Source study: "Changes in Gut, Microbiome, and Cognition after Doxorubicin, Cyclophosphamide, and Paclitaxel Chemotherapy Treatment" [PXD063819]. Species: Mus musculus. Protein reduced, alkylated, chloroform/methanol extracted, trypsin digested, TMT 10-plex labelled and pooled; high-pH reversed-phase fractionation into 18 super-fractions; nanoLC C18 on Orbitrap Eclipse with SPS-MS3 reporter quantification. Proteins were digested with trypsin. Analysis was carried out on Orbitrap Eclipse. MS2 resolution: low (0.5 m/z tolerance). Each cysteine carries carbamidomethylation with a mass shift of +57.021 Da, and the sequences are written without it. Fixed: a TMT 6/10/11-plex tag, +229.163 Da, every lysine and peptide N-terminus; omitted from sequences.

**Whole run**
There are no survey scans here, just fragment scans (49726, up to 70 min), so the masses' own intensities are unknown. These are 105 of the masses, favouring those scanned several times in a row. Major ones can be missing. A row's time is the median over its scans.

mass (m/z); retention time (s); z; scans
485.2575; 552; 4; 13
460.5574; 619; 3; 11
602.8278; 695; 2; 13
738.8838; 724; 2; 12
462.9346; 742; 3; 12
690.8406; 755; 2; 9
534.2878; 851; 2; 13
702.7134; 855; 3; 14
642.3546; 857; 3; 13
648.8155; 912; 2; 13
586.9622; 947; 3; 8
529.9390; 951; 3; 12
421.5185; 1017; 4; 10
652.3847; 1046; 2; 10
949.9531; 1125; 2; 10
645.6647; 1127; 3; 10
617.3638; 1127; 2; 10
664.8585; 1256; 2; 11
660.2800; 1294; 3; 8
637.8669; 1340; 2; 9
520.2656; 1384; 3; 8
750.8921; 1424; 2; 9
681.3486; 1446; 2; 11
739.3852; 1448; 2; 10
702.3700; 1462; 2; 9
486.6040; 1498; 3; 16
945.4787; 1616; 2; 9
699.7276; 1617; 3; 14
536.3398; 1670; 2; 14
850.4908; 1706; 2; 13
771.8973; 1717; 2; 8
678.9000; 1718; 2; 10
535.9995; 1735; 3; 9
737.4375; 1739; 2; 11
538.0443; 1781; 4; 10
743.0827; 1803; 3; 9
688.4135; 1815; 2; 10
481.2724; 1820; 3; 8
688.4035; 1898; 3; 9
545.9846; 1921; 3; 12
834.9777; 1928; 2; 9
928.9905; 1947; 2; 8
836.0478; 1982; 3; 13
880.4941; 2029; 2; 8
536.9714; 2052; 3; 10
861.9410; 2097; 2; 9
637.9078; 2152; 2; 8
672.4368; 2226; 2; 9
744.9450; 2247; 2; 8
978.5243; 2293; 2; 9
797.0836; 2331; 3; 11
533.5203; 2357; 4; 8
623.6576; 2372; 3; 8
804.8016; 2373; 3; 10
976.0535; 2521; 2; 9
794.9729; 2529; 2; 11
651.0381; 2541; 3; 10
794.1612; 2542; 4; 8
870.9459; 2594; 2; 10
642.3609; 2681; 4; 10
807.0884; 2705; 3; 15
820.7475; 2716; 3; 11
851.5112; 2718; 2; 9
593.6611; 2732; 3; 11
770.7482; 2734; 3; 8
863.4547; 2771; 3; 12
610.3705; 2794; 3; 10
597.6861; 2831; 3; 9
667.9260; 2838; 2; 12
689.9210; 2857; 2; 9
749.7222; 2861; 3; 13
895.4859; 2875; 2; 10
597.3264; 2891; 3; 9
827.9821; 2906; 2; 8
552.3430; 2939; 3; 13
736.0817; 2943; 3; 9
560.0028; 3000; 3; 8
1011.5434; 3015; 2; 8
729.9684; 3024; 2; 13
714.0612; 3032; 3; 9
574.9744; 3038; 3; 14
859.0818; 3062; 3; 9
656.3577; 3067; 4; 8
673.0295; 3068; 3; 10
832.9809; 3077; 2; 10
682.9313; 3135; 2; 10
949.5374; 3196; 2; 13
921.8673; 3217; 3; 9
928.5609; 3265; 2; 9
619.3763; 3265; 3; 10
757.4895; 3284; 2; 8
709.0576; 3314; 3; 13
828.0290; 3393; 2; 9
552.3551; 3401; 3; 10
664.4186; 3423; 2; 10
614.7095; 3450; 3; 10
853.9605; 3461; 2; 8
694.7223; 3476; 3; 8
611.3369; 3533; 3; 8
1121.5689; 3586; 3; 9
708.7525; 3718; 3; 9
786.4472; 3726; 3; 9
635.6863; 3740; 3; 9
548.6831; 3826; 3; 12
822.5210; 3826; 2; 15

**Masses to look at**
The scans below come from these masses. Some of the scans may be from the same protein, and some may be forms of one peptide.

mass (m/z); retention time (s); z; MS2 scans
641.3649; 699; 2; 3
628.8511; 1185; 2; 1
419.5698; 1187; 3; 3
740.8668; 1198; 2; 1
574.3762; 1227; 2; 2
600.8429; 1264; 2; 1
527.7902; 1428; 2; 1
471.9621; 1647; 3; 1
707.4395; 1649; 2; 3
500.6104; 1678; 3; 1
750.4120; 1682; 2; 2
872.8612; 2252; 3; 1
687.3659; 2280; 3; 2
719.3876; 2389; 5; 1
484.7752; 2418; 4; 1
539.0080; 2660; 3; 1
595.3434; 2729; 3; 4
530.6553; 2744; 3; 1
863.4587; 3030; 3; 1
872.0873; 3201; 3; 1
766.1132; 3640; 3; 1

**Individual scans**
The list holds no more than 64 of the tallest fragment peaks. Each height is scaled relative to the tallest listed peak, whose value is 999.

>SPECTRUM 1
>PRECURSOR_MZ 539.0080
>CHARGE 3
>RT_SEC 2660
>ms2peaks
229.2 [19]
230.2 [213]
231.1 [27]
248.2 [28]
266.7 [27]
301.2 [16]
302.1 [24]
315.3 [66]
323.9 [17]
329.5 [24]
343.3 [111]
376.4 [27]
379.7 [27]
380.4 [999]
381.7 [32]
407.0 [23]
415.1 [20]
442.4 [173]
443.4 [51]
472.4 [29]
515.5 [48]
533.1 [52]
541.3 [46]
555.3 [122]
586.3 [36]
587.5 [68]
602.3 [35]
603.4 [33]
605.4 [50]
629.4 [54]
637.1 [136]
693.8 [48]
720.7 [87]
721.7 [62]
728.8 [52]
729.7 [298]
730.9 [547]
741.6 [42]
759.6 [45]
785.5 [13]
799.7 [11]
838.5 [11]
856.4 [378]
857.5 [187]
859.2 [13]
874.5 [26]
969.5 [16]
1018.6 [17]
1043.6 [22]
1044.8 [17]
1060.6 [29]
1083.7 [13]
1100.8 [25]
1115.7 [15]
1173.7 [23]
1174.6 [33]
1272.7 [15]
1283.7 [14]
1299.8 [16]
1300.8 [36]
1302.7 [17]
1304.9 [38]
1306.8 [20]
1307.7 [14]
Suggested sequence: LVLWDINKR
Estimated confidence: 99%
Also possible: none close
Interpreted peaks:
y4+: 759.6
y4++: 380.4
y5+: 874.5
y6+: 1060.6
y7+: 1173.7
y7++: 587.5
y8+: 1272.7
y8++: 637.1
b1+: 343.3
b2+: 442.4
b3+: 555.3
b4+: 741.6
b5+: 856.4
b7+: 1083.7
b8++: 720.7
y3-NH3+: 629.4
y6-NH3+: 1043.6
a1+: 315.3
b2+ 13C: 443.4
b5+ 13C: 857.5
y6-NH3+ 13C: 1044.8

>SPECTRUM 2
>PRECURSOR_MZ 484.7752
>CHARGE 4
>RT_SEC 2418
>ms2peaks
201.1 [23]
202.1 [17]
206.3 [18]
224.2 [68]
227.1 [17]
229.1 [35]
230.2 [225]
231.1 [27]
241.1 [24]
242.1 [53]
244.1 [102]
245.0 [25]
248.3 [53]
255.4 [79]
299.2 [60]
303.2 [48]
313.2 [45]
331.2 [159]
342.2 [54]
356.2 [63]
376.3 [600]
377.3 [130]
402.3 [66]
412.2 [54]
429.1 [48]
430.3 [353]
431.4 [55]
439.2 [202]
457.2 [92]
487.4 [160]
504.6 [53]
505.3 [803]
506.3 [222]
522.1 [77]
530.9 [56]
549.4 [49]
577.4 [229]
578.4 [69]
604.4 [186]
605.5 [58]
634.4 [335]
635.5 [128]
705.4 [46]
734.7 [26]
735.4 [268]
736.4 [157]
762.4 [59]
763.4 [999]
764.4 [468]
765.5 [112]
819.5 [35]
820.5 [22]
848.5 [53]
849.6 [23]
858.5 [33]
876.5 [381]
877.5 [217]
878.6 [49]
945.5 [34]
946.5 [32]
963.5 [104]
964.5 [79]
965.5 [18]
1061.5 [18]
Suggested sequence: TVFGELPSGGGTVEK
Estimated confidence: 99%
Also possible: none close
Interpreted peaks:
y1+: 376.3
y2+: 505.3
y3+: 604.4
y4+: 705.4
y5+: 762.4
y6+: 819.5
y8+: 963.5
b1+: 331.2
b2+: 430.3
b3+: 577.4
b4+: 634.4
b5+: 763.4
b2-H2O+: 412.2
a1+: 303.2
a2+: 402.3
a3+: 549.4
a5+: 735.4
a6+: 848.5
b7++ or y2-H2O+: 487.4
y7+ or b6+: 876.5
y1+ 13C: 377.3
b2+ 13C: 431.4
y2+ 13C: 506.3
y3+ 13C: 605.5
b4+ 13C: 635.5
b5+ 13C: 764.4
y6+ 13C: 820.5
y8+ 13C: 964.5

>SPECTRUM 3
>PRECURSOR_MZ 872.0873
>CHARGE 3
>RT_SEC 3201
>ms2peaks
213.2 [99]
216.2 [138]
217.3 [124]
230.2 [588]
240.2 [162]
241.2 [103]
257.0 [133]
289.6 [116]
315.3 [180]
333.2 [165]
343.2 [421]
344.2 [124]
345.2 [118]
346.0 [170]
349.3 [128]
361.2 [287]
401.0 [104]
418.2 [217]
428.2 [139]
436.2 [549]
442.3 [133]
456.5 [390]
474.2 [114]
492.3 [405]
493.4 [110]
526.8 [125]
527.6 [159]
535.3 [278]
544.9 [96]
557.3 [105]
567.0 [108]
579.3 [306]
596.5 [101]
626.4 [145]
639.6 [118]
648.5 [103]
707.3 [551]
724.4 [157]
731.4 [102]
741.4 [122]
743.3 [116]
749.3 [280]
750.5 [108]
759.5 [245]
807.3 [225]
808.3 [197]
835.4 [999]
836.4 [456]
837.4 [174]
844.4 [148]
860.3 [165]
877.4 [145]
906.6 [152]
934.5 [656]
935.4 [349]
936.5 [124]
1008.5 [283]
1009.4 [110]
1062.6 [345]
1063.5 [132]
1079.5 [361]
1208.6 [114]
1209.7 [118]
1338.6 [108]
Suggested sequence: MMSQQVQQSEEAMQTLVSSSR
Estimated confidence: 99%
Also possible: none close
Interpreted peaks:
y3+: 349.3
y4+: 436.2
y5+: 535.3
y6+: 648.5
y7+: 749.3
y8+: 877.4
y9+: 1008.5
y10+: 1079.5
y11+: 1208.6
b1+: 361.2
b2+: 492.3
b3+: 579.3
b4+: 707.3
b5+: 835.4
b6+: 934.5
b7+: 1062.6
y7-H2O+: 731.4
b2-H2O+: 474.2
b11-H2O++: 759.5
a1+: 333.2
y4-H2O+ or b5++: 418.2
b2+ 13C: 493.4
b5+ 13C: 836.4
b6+ 13C: 935.4
y9+ 13C: 1009.4
b7+ 13C: 1063.5

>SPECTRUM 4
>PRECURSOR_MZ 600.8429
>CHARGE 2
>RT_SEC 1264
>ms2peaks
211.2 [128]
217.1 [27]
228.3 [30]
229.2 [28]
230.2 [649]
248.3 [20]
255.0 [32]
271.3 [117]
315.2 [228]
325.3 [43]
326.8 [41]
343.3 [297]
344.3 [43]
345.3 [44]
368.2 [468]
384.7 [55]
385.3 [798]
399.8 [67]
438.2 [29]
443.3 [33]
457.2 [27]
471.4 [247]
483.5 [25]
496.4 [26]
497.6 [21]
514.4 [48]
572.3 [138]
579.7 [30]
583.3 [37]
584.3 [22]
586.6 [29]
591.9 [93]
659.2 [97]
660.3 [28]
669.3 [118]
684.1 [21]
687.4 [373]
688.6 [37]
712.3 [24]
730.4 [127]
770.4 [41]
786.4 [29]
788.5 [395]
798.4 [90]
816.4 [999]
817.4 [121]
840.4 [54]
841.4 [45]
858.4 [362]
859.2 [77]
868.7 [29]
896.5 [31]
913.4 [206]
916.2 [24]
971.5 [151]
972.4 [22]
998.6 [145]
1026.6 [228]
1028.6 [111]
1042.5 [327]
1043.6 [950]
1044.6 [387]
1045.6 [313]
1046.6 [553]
Suggested sequence: LQESEPIR
Estimated confidence: 99%
Also possible: none close
Interpreted peaks:
y3+: 385.3
y4+: 514.4
y6+: 730.4
y7+: 858.4
b1+: 343.3
b2+: 471.4
b4+: 687.4
b5+: 816.4
b6+: 913.4
b7+: 1026.6
y2-NH3+: 271.3
y3-NH3+: 368.2
y6-H2O+: 712.3
y7-H2O+: 840.4
b4-H2O+: 669.3
b5-H2O+: 798.4
b6-NH3+: 896.5
a1+: 315.2
a2+: 443.3
a3+: 572.3
a7+: 998.6
prec-H2O++: 591.9
b5+ 13C: 817.4

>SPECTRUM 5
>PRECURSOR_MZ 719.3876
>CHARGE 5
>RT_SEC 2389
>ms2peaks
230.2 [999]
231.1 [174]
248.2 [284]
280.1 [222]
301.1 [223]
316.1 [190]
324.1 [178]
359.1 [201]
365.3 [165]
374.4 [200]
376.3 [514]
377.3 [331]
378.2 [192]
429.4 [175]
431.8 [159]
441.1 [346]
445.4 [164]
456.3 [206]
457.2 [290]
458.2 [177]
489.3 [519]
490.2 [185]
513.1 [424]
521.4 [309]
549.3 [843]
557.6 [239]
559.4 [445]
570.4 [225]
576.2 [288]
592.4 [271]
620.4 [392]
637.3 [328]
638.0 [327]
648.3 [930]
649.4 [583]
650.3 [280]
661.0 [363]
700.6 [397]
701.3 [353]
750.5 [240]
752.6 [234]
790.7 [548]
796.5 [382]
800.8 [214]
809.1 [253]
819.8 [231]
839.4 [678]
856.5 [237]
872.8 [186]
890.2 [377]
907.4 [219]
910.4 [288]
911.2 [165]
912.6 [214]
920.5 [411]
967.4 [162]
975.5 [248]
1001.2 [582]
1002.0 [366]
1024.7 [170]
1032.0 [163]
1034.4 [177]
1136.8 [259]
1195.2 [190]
Suggested sequence: KPVELGTHLQDYHIHGFDHNFCLK
Estimated confidence: 99%
Also possible: none close
Interpreted peaks:
y1+: 376.3
y2+: 489.3
y4+: 796.5
y5+: 910.4
y11++: 809.1
b4+: 912.6
b7++: 592.4
b8++: 661.0
b12++: 920.5
a1+: 559.4
y10++ or y16-H2O+++: 752.6
y2+ 13C: 490.2
y5+ 13C: 911.2

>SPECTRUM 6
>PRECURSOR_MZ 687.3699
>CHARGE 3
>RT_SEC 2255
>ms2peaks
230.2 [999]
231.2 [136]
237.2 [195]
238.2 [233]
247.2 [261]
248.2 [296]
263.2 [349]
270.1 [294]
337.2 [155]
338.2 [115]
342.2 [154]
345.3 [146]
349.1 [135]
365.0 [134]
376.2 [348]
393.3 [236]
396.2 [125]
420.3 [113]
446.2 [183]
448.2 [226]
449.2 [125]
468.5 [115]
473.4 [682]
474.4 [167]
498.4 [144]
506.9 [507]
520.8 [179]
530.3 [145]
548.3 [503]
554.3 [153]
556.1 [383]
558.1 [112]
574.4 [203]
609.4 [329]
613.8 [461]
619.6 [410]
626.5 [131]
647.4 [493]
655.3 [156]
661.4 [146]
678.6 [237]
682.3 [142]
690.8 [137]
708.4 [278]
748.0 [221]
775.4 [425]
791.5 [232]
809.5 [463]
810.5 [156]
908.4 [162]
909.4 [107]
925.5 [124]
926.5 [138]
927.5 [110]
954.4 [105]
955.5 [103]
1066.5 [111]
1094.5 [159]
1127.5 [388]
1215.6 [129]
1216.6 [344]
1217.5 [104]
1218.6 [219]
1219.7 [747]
Suggested sequence: SEYVTVQESFSTPK
Estimated confidence: 99%
Also possible: none close
Interpreted peaks:
y1+: 376.2
y2+: 473.4
y2++: 237.2
y3+: 574.4
y4+: 661.4
y9++: 626.5
b3+: 609.4
b4+: 708.4
b5+: 809.5
b6+: 908.4
b5-H2O+ or y5-NH3+: 791.5
y2+ 13C: 474.4
b5+ 13C: 810.5
b6+ 13C: 909.4

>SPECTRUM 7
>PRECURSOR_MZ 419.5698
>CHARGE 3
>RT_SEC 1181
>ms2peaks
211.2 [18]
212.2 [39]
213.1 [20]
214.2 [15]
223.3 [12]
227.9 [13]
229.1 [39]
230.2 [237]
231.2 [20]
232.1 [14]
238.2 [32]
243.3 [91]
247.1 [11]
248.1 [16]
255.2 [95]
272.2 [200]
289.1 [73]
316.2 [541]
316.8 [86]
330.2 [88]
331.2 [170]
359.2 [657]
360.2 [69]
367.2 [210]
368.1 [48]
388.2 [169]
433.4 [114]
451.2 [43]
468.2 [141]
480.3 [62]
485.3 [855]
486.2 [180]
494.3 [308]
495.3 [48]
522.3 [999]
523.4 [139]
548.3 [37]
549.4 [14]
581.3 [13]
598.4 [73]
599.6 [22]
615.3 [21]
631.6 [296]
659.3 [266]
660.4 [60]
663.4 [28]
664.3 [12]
Suggested sequence: EYHLPVNR
Estimated confidence: 99%
Also possible: none close
Interpreted peaks:
y2+: 289.1
y3+: 388.2
y4+: 485.3
y4++: 243.3
y5+: 598.4
b1+: 359.2
b2+: 522.3
b3+: 659.3
b3++: 330.2
y2-NH3+: 272.2
y4-NH3+: 468.2
a1+: 331.2
a2+: 494.3
b1+ 13C: 360.2
y4+ 13C: 486.2
b2+ 13C: 523.4
y5+ 13C: 599.6
b3+ 13C: 660.4

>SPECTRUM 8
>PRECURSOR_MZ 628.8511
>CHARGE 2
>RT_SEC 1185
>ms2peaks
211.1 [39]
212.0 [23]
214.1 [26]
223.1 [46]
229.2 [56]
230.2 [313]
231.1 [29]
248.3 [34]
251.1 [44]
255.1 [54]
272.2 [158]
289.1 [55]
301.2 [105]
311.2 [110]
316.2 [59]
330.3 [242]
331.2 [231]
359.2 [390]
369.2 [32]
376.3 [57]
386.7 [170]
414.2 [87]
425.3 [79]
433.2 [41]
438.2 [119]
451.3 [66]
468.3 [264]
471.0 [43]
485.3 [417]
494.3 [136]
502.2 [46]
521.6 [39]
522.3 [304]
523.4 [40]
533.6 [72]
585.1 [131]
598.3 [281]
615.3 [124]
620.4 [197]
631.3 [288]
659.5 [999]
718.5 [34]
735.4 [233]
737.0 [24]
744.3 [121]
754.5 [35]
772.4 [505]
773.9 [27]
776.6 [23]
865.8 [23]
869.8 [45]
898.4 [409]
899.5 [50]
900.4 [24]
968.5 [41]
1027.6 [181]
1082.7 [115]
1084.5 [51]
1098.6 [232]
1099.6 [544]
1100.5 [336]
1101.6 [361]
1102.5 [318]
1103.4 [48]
Same neutral mass as scan 7, at another charge and at about the same time. Recurring here: that scan's b1+, b2+, b3+, y2+, y4+ and y5+.
Suggested sequence: EYHLPVNR
Estimated confidence: 99%
Also possible: none close
Interpreted peaks:
y2+: 289.1
y4+: 485.3
y5+: 598.3
y6+: 735.4
y7+: 898.4
b1+: 359.2
b2+: 522.3
b3+: 659.5
b4+: 772.4
b4++: 386.7
b6+: 968.5
b7+: 1082.7
y2-NH3+: 272.2
y4-NH3+: 468.3
b4-H2O+: 754.5
a2+: 494.3
a3+: 631.3
b2+ 13C: 523.4
y7+ 13C: 899.5

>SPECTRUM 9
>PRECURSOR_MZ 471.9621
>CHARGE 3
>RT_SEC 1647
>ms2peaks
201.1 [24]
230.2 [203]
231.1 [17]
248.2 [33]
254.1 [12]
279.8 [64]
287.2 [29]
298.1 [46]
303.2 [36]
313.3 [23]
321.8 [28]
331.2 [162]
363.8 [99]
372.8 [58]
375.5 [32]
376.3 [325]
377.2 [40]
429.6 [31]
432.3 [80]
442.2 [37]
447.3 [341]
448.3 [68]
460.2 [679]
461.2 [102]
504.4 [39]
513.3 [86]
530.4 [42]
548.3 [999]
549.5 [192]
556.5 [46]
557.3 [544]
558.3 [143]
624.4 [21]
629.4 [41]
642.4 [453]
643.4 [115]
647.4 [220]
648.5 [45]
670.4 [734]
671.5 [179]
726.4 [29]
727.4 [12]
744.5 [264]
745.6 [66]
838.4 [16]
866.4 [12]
Suggested sequence: TEPIPVTAK
Estimated confidence: 99%
Also possible: none close
Interpreted peaks:
y1+: 376.3
y2+: 447.3
y3+: 548.3
y4+: 647.4
y5+: 744.5
y5++: 372.8
b1+: 331.2
b2+: 460.2
b3+: 557.3
b4+: 670.4
b6+: 866.4
y3-H2O+: 530.4
y4-H2O+: 629.4
y5-H2O+: 726.4
y5-H2O++: 363.8
b2-H2O+: 442.2
a1+: 303.2
a2+: 432.3
y1+ 13C: 377.2
y2+ 13C: 448.3
b2+ 13C: 461.2
y3+ 13C: 549.5
b3+ 13C: 558.3
y4+ 13C: 648.5
b4+ 13C: 671.5
y5-H2O+ 13C: 727.4
y5+ 13C: 745.6

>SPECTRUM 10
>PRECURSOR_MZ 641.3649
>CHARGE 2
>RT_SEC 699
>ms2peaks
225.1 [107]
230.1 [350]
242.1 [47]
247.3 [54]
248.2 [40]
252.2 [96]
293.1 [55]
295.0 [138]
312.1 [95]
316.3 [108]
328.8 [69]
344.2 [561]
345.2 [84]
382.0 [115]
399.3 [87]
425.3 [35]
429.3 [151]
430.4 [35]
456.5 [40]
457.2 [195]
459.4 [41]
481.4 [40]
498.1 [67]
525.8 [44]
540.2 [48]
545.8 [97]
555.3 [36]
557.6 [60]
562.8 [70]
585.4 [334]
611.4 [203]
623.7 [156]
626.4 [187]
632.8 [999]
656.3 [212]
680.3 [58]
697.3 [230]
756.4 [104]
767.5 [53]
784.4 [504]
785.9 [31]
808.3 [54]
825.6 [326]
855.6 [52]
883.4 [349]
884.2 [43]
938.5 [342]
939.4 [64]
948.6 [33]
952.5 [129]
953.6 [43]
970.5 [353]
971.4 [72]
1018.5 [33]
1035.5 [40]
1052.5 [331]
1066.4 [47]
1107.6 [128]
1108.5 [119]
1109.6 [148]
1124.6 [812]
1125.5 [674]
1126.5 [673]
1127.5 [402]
Suggested sequence: NLQAQVSHR
Estimated confidence: 99%
Also possible: none close
Interpreted peaks:
y2+: 312.1
y3+: 399.3
y4+: 498.1
y5+: 626.4
y6+: 697.3
y7+: 825.6
y8+: 938.5
b1+: 344.2
b2+: 457.2
b3+: 585.4
b4+: 656.3
b5+: 784.4
b6+: 883.4
b7+: 970.5
b8+: 1107.6
y6-NH3+: 680.3
y7-NH3+: 808.3
b5-NH3+: 767.5
b7-H2O+: 952.5
a1+: 316.3
a2+: 429.3
prec-H2O++: 632.8
y8+ 13C: 939.4
b7+ 13C: 971.4

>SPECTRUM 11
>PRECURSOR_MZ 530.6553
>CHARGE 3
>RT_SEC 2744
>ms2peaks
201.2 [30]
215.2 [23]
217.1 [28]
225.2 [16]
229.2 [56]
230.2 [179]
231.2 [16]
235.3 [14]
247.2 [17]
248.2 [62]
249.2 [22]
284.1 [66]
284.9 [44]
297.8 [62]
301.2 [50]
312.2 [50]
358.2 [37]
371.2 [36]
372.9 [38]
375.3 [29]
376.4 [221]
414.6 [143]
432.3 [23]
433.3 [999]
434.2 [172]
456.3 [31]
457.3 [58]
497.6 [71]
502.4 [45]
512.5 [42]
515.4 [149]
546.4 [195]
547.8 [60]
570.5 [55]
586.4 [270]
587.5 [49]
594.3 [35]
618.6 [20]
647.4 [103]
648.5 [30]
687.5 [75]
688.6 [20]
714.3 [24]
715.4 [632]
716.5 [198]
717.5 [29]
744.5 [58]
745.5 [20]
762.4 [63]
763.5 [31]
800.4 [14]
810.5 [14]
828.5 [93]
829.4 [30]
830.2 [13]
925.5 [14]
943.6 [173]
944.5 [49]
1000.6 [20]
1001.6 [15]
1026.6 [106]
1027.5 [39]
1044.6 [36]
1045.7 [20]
Suggested sequence: ALTAELDTLGK
Estimated confidence: 99%
Also possible: none close
Interpreted peaks:
y1+: 376.4
y2+: 433.3
y3+: 546.4
y4+: 647.4
y5+: 762.4
b1+: 301.2
b3+: 515.4
b4+: 586.4
b5+: 715.4
b6+: 828.5
b6++: 414.6
b7+: 943.6
b8+: 1044.6
y5-H2O+: 744.5
b8-H2O+: 1026.6
y2+ 13C: 434.2
b4+ 13C: 587.5
y4+ 13C: 648.5
b5+ 13C: 716.5
y5-H2O+ 13C: 745.5
y5+ 13C: 763.5
b6+ 13C: 829.4
b7+ 13C: 944.5
b8-H2O+ 13C: 1027.5
b8+ 13C: 1045.7

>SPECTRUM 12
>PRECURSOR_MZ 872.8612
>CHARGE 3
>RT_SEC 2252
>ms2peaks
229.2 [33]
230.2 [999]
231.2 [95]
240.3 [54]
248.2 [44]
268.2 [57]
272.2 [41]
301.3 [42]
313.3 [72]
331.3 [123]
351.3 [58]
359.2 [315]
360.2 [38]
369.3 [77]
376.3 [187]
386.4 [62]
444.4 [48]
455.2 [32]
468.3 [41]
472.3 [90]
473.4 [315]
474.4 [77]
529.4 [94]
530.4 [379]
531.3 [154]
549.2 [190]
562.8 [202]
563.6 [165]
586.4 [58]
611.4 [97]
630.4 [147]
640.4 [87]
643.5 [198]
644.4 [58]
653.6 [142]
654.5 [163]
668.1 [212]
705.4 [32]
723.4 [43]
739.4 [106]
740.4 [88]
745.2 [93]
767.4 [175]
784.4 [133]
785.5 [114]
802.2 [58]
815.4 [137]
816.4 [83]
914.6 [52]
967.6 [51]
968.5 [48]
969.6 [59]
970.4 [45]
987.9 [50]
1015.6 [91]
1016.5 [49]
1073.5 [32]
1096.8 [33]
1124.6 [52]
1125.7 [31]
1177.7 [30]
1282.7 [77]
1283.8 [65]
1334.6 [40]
Suggested sequence: EIGTHKPLPGITVGDIGPK
Estimated confidence: 99%
Also possible: none close
Interpreted peaks:
y1+: 376.3
y2+: 473.4
y3+: 530.4
y4+: 643.5
y6+: 815.4
y7+: 914.6
y8+: 1015.6
y11+: 1282.7
y17++: 1073.5
b1+: 359.2
b2+: 472.3
b3+: 529.4
b4+: 630.4
b5+: 767.4
b6+: 1124.6
b6++: 562.8
b7++: 611.4
b8++: 668.1
b10++: 745.2
a1+: 331.3
a2+: 444.4
a5+: 739.4
b1+ 13C: 360.2
y2+ 13C: 474.4
y3+ 13C: 531.3
y4+ 13C: 644.4
y6+ 13C: 816.4
y8+ 13C: 1016.5
b6+ 13C: 1125.7
y11+ 13C: 1283.8

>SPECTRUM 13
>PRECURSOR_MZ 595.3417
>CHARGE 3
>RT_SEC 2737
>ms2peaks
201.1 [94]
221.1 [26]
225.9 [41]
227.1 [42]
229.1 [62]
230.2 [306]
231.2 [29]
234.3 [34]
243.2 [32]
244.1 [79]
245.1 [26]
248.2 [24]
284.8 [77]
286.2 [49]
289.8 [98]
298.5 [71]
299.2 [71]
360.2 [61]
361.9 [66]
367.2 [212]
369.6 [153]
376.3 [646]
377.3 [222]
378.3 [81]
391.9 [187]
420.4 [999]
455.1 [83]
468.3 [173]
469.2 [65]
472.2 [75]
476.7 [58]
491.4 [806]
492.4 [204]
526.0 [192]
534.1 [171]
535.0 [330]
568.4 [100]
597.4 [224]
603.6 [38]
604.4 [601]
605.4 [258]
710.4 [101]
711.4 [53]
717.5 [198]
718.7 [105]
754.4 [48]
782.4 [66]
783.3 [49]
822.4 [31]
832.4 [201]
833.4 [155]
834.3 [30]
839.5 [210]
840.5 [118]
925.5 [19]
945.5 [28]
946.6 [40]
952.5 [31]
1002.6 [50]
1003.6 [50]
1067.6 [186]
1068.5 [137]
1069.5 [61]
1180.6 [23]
Suggested sequence: HTQWGLDLLDK
Estimated confidence: 99%
Also possible: none close
Interpreted peaks:
y1+: 376.3
y2+: 491.4
y3+: 604.4
y4+: 717.5
y5+: 832.4
y6+: 945.5
y7+: 1002.6
b1+: 367.2
b2+: 468.3
b4+: 782.4
b4++: 391.9
b5+: 839.5
b5++: 420.4
b6+: 952.5
b7+: 1067.6
b7++: 534.1
b8+: 1180.6
b5-NH3+: 822.4
a3+: 568.4
a4+: 754.4
y1+ 13C: 377.3
b2+ 13C: 469.2
y2+ 13C: 492.4
y3+ 13C: 605.4
y4+ 13C: 718.7
b5+ 13C: 840.5
b7+ 13C: 1068.5

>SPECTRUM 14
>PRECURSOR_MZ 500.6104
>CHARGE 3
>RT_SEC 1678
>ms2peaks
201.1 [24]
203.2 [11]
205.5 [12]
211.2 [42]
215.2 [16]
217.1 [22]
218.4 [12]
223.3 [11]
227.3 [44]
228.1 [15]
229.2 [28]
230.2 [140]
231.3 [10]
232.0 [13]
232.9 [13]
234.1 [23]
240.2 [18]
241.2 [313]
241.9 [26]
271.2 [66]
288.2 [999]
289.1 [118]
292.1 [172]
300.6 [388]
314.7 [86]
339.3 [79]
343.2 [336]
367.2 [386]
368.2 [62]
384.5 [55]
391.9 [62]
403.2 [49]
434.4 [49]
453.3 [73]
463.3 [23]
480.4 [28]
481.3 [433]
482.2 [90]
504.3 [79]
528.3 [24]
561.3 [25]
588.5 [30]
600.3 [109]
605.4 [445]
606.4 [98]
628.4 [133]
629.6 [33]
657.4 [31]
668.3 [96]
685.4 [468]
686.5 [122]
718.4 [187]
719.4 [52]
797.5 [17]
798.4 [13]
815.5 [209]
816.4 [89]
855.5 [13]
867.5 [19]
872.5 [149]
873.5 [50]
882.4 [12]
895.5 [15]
Suggested sequence: HNFGPITTDIR
Estimated confidence: 99%
Also possible: none close
Interpreted peaks:
y2+: 288.2
y3+: 403.2
y4+: 504.3
y5+: 605.4
y6+: 718.4
y7+: 815.5
y8+: 872.5
b1+: 367.2
b2+: 481.3
b2++: 241.2
b3+: 628.4
b3++: 314.7
b4+: 685.4
b4++: 343.2
b5++: 391.9
b6+: 895.5
y2-NH3+: 271.2
b2-H2O+: 463.3
b4-NH3+: 668.3
a1+: 339.3
a2+: 453.3
a3+: 600.3
a4+: 657.4
b1+ 13C: 368.2
b2+ 13C: 482.2
y5+ 13C: 606.4
b3+ 13C: 629.6
b4+ 13C: 686.5
y6+ 13C: 719.4
y7+ 13C: 816.4
y8+ 13C: 873.5

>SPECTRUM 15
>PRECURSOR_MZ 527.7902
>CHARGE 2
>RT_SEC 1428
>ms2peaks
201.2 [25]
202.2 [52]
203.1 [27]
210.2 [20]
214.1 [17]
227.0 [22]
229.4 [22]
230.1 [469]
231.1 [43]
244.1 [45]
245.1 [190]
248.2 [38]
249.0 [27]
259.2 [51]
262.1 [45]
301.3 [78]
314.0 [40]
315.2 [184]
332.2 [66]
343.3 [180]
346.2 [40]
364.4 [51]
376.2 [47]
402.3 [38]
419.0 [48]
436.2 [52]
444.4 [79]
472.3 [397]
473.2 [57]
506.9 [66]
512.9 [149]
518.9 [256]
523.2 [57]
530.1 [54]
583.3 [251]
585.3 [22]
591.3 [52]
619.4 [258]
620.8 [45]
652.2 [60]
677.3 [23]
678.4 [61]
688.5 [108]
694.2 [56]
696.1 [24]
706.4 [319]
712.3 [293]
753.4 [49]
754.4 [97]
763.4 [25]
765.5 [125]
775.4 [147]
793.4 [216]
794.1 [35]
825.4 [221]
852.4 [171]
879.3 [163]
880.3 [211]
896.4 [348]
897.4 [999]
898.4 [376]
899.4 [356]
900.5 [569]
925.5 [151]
Suggested sequence: LEFSSSR
Estimated confidence: 99%
Also possible: none close
Interpreted peaks:
y2+: 262.1
y4+: 436.2
y5+: 583.3
y6+: 712.3
b1+: 343.3
b2+: 472.3
b3+: 619.4
b4+: 706.4
b5+: 793.4
y2-H2O+: 244.1
y2-NH3+: 245.1
y3-NH3+: 332.2
b4-H2O+: 688.5
b5-H2O+: 775.4
a1+: 315.2
a2+: 444.4
a3+: 591.3
a4+: 678.4
prec-H2O++: 518.9
b2+ 13C: 473.2

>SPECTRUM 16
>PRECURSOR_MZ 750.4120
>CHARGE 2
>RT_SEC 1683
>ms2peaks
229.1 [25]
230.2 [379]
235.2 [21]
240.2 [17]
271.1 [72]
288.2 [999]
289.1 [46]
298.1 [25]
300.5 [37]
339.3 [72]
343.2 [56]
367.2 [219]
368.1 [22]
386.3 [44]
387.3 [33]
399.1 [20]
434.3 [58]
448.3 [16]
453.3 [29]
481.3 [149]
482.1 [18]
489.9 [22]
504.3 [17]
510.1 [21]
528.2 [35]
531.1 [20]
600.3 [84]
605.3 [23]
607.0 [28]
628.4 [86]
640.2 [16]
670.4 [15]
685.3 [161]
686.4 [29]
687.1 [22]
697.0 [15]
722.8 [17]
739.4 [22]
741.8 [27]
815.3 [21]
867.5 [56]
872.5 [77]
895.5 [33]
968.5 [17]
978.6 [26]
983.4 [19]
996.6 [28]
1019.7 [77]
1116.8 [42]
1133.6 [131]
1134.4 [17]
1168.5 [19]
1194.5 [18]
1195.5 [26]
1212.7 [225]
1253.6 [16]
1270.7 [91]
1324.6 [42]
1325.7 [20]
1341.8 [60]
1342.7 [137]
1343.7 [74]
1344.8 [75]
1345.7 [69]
The same neutral mass as scan 14, at another charge and at about the same time. The peaks in common include scan 14's b2+, b3+, b4+, b6+, y2+, y4+, y5+ and y8+.
Suggested sequence: HNFGPITTDIR
Estimated confidence: 99%
Also possible: none close
Interpreted peaks:
y2+: 288.2
y4+: 504.3
y5+: 605.3
y8+: 872.5
y9+: 1019.7
y10+: 1133.6
b1+: 367.2
b2+: 481.3
b3+: 628.4
b4+: 685.3
b6+: 895.5
b7+: 996.6
b9+: 1212.7
y2-NH3+: 271.1
y3-NH3+: 386.3
b7-H2O+: 978.6
a1+: 339.3
a2+: 453.3
a3+: 600.3
a6+: 867.5
b1+ 13C: 368.1
b2+ 13C: 482.1
b4+ 13C: 686.4

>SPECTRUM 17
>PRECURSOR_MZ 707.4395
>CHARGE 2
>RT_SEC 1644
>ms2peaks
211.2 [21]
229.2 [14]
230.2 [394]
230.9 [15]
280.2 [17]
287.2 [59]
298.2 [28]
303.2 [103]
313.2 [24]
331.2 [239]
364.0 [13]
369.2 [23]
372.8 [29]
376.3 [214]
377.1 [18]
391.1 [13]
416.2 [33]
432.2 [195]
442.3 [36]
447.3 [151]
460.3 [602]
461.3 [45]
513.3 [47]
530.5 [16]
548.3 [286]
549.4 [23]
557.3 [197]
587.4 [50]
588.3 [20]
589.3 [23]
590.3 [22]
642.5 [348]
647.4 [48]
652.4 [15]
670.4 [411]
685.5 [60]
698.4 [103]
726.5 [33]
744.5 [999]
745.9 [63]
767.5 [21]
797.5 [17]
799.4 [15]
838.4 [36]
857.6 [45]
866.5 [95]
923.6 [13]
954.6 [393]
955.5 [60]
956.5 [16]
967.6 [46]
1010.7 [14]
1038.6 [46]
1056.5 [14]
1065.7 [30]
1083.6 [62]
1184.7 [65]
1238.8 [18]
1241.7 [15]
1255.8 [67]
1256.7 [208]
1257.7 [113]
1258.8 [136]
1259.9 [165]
The same neutral mass as scan 9, at another charge and at about the same time. Shared peaks include scan 9's b4+, b6+, y1+, y2+, y3+, y4+, y5+ and y5++.
Suggested sequence: TEPIPVTAK
Estimated confidence: 99%
Also possible: none close
Interpreted peaks:
y1+: 376.3
y2+: 447.3
y3+: 548.3
y4+: 647.4
y5+: 744.5
y5++: 372.8
y6+: 857.6
y7+: 954.6
y8+: 1083.6
b1+: 331.2
b2+: 460.3
b3+: 557.3
b4+: 670.4
b5+: 767.5
b6+: 866.5
b7+: 967.6
b8+: 1038.6
y5-H2O+: 726.5
y8-H2O+: 1065.7
b2-H2O+: 442.3
b4-H2O+: 652.4
a1+: 303.2
a2+: 432.2
a6+: 838.4
prec-H2O++: 698.4
y1+ 13C: 377.1
b2+ 13C: 461.3
y3+ 13C: 549.4
y7+ 13C: 955.5

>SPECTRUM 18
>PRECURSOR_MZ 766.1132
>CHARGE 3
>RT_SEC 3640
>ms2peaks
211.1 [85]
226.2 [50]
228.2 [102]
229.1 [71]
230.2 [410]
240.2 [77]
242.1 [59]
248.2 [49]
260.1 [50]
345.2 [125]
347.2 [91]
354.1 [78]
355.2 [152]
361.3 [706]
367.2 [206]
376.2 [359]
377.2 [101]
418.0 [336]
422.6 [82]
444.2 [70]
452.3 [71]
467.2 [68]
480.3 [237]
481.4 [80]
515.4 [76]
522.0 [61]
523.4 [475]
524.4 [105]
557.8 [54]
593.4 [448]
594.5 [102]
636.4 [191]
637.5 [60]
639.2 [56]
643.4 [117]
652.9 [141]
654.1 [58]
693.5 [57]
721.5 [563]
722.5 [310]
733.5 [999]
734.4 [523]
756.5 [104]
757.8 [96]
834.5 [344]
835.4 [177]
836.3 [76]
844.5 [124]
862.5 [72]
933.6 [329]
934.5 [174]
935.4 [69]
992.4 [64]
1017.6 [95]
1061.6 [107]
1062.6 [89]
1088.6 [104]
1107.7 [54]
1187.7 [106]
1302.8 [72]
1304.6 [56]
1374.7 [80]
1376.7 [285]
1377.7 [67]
Suggested sequence: HLLQIVQQDMQPLFK
Estimated confidence: 99%
Also possible: none close
Interpreted peaks:
y1+: 376.2
y2+: 523.4
y3+: 636.4
y4+: 733.5
y7+: 1107.7
b1+: 367.2
b2+: 480.3
b3+: 593.4
b4+: 721.5
b4++: 361.3
b5+: 834.5
b5++: 418.0
b6+: 933.6
b7+: 1061.6
b9+: 1304.6
b9++: 652.9
y5-NH3+: 844.5
a2+: 452.3
a4+: 693.5
y1+ 13C: 377.2
b2+ 13C: 481.4
y2+ 13C: 524.4
b3+ 13C: 594.5
y3+ 13C: 637.5
b4+ 13C: 722.5
y4+ 13C: 734.4
b5+ 13C: 835.4
b6+ 13C: 934.5
b7+ 13C: 1062.6

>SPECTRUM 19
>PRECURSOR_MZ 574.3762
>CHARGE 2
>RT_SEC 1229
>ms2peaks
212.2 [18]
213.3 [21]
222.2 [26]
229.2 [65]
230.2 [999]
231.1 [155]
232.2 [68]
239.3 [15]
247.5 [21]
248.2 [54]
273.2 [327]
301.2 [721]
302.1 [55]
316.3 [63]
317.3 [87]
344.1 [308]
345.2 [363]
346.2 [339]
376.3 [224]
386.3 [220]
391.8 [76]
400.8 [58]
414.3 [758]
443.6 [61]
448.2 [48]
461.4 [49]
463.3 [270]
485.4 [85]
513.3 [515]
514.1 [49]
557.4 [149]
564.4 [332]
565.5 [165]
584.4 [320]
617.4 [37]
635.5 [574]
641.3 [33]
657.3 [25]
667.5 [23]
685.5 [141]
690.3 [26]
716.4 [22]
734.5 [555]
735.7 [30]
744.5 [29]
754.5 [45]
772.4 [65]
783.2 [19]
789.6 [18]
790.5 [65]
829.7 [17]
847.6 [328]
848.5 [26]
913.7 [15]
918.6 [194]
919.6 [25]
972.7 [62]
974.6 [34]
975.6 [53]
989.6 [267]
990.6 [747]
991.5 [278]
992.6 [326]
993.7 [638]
Suggested sequence: AIVATSK
Estimated confidence: 99%
Also possible: none close
Interpreted peaks:
y1+: 376.3
y2+: 463.3
y3+: 564.4
y4+: 635.5
y5+: 734.5
y6+: 847.6
b1+: 301.2
b2+: 414.3
b3+: 513.3
b4+: 584.4
b5+: 685.5
b6+: 772.4
y4-H2O+: 617.4
y5-H2O+: 716.4
b5-H2O+: 667.5
b6-H2O+: 754.5
a1+: 273.2
a2+: 386.3
a3+: 485.4
a6+: 744.5
y6+ 13C: 848.5

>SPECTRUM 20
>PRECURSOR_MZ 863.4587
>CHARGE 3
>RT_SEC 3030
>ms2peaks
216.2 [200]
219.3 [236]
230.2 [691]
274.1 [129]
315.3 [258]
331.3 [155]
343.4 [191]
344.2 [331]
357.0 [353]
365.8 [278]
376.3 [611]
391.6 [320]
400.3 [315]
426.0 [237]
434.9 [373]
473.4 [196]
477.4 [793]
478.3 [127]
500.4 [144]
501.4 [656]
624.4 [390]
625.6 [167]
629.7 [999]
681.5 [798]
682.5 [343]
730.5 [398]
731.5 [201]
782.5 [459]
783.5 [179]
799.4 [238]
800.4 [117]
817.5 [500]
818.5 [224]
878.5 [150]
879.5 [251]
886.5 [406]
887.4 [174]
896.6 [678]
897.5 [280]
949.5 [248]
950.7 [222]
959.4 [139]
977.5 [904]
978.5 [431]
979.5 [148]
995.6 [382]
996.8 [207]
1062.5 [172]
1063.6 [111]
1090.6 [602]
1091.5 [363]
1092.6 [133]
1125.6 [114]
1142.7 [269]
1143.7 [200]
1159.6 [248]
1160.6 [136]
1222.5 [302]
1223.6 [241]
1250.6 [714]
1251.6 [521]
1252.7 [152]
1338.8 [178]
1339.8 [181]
Suggested sequence: TGIQTSCLCPVFVNTGFTK
Estimated confidence: 99%
Also possible: none close
Interpreted peaks:
y1+: 376.3
y2+: 477.4
y3+: 624.4
y4+: 681.5
y5+: 782.5
y6+: 896.6
y7+: 995.6
y8+: 1142.7
y10+: 1338.8
y13++: 886.5
b1+: 331.3
b3+: 501.4
b4++: 315.3
b5+: 730.5
b5++: 365.8
b6+: 817.5
b7+: 977.5
b8+: 1090.6
b9+: 1250.6
y6-H2O+: 878.5
y6-NH3+: 879.5
y8-NH3+: 1125.6
b6-H2O+: 799.4
b7-H2O+: 959.4
a3+: 473.4
a7+: 949.5
y2+ 13C: 478.3
y4+ 13C: 682.5
b5+ 13C: 731.5
y5+ 13C: 783.5
b6+ 13C: 818.5
y6+ 13C: 897.5
b7+ 13C: 978.5
b8+ 13C: 1091.5
y8+ 13C: 1143.7
b9+ 13C: 1251.6
y10+ 13C: 1339.8

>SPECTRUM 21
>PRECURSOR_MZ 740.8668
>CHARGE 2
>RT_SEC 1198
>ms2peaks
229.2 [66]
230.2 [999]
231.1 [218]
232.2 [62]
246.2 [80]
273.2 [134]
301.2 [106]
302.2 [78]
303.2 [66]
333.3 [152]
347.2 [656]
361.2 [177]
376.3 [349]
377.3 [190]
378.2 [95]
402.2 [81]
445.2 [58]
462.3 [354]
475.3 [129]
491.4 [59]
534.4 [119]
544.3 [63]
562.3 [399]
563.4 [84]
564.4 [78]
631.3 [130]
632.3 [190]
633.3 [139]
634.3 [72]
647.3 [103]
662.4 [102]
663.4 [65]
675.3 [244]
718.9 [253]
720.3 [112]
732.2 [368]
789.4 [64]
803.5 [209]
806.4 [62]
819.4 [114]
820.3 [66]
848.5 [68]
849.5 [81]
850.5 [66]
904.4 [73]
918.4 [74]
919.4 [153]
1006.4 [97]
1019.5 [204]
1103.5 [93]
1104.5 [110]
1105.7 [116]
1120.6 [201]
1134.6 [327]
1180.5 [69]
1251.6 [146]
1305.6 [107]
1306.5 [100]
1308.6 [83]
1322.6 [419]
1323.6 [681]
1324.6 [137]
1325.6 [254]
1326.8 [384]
Suggested sequence: MNSLQTDDTAR
Estimated confidence: 99%
Also possible: none close
Interpreted peaks:
y2+: 246.2
y3+: 347.2
y4+: 462.3
y7+: 806.4
y8+: 919.4
y9+: 1006.4
y10+: 1120.6
b1+: 361.2
b2+: 475.3
b3+: 562.3
b4+: 675.3
b5+: 803.5
b6+: 904.4
b7+: 1019.5
b8+: 1134.6
y2-NH3+: 229.2
y4-NH3+: 445.2
y7-NH3+: 789.4
y10-NH3+: 1103.5
b3-H2O+: 544.3
a1+: 333.3
a3+: 534.4
a4+: 647.3
prec-H2O++: 732.2
b3+ 13C: 563.4

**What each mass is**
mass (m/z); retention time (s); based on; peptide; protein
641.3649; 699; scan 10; NLQAQVSHR; Acox1
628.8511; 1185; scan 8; EYHLPVNR; Galm
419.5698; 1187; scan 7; EYHLPVNR; Galm
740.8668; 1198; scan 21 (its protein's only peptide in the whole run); MNSLQTDDTAR; Ig heavy chain V region MOPC 141 (P01819) (rests on one peptide)
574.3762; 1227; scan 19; AIVATSK; Pecam1
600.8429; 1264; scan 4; LQESEPIR; Pecam1
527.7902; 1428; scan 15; LEFSSSR; Pecam1
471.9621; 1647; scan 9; TEPIPVTAK; Msra
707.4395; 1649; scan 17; TEPIPVTAK; Msra
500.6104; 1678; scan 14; HNFGPITTDIR; Msra
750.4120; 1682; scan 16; HNFGPITTDIR; Msra
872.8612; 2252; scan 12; EIGTHKPLPGITVGDIGPK; Acox1
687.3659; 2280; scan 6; SEYVTVQESFSTPK; Pecam1
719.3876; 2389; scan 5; KPVELGTHLQDYHIHGFDHNFCLK; Galm
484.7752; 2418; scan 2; TVFGELPSGGGTVEK; Galm
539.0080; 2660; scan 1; LVLWDINKR; Hsd17b13
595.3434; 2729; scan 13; HTQWGLDLLDK; Trip10
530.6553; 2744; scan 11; ALTAELDTLGK; Hsd17b13
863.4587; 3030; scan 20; TGIQTSCLCPVFVNTGFTK; Hsd17b13
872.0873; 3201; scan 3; MMSQQVQQSEEAMQTLVSSSR; Bnip1
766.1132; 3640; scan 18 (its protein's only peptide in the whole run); HLLQIVQQDMQPLFK; Exoc3l4 (rests on one peptide)

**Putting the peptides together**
- Scans 1, 11 and 20: 3 peptides of 17-beta-hydroxysteroid dehydrogenase 13 (Hsd17b13, Q8VCR2). These scans cover residues 63-71 and 198-227 of its 304 residues.
- Scans 2, 5, 7 and 8: 3 peptides of Galactose mutarotase (Galm, Q8K157). These scans cover residues 7-21, 94-101 and 226-249 of its 342 residues.
- Scans 4, 6, 15 and 19: 4 peptides of Platelet endothelial cell adhesion molecule (Pecam1, Q08481). These scans cover residues 205-226, 266-272 and 319-325 of its 727 residues.
- Scans 9, 14, 16 and 17: 2 peptides of Mitochondrial peptide methionine sulfoxide reductase (Msra, Q9D6Y7). These scans cover residues 39-47 and 184-194 of its 233 residues.
- Scans 10 and 12: 2 peptides of Peroxisomal acyl-coenzyme A oxidase 1 (Acox1, Q9R0H0). These scans cover residues 211-229 and 501-509 of its 661 residues.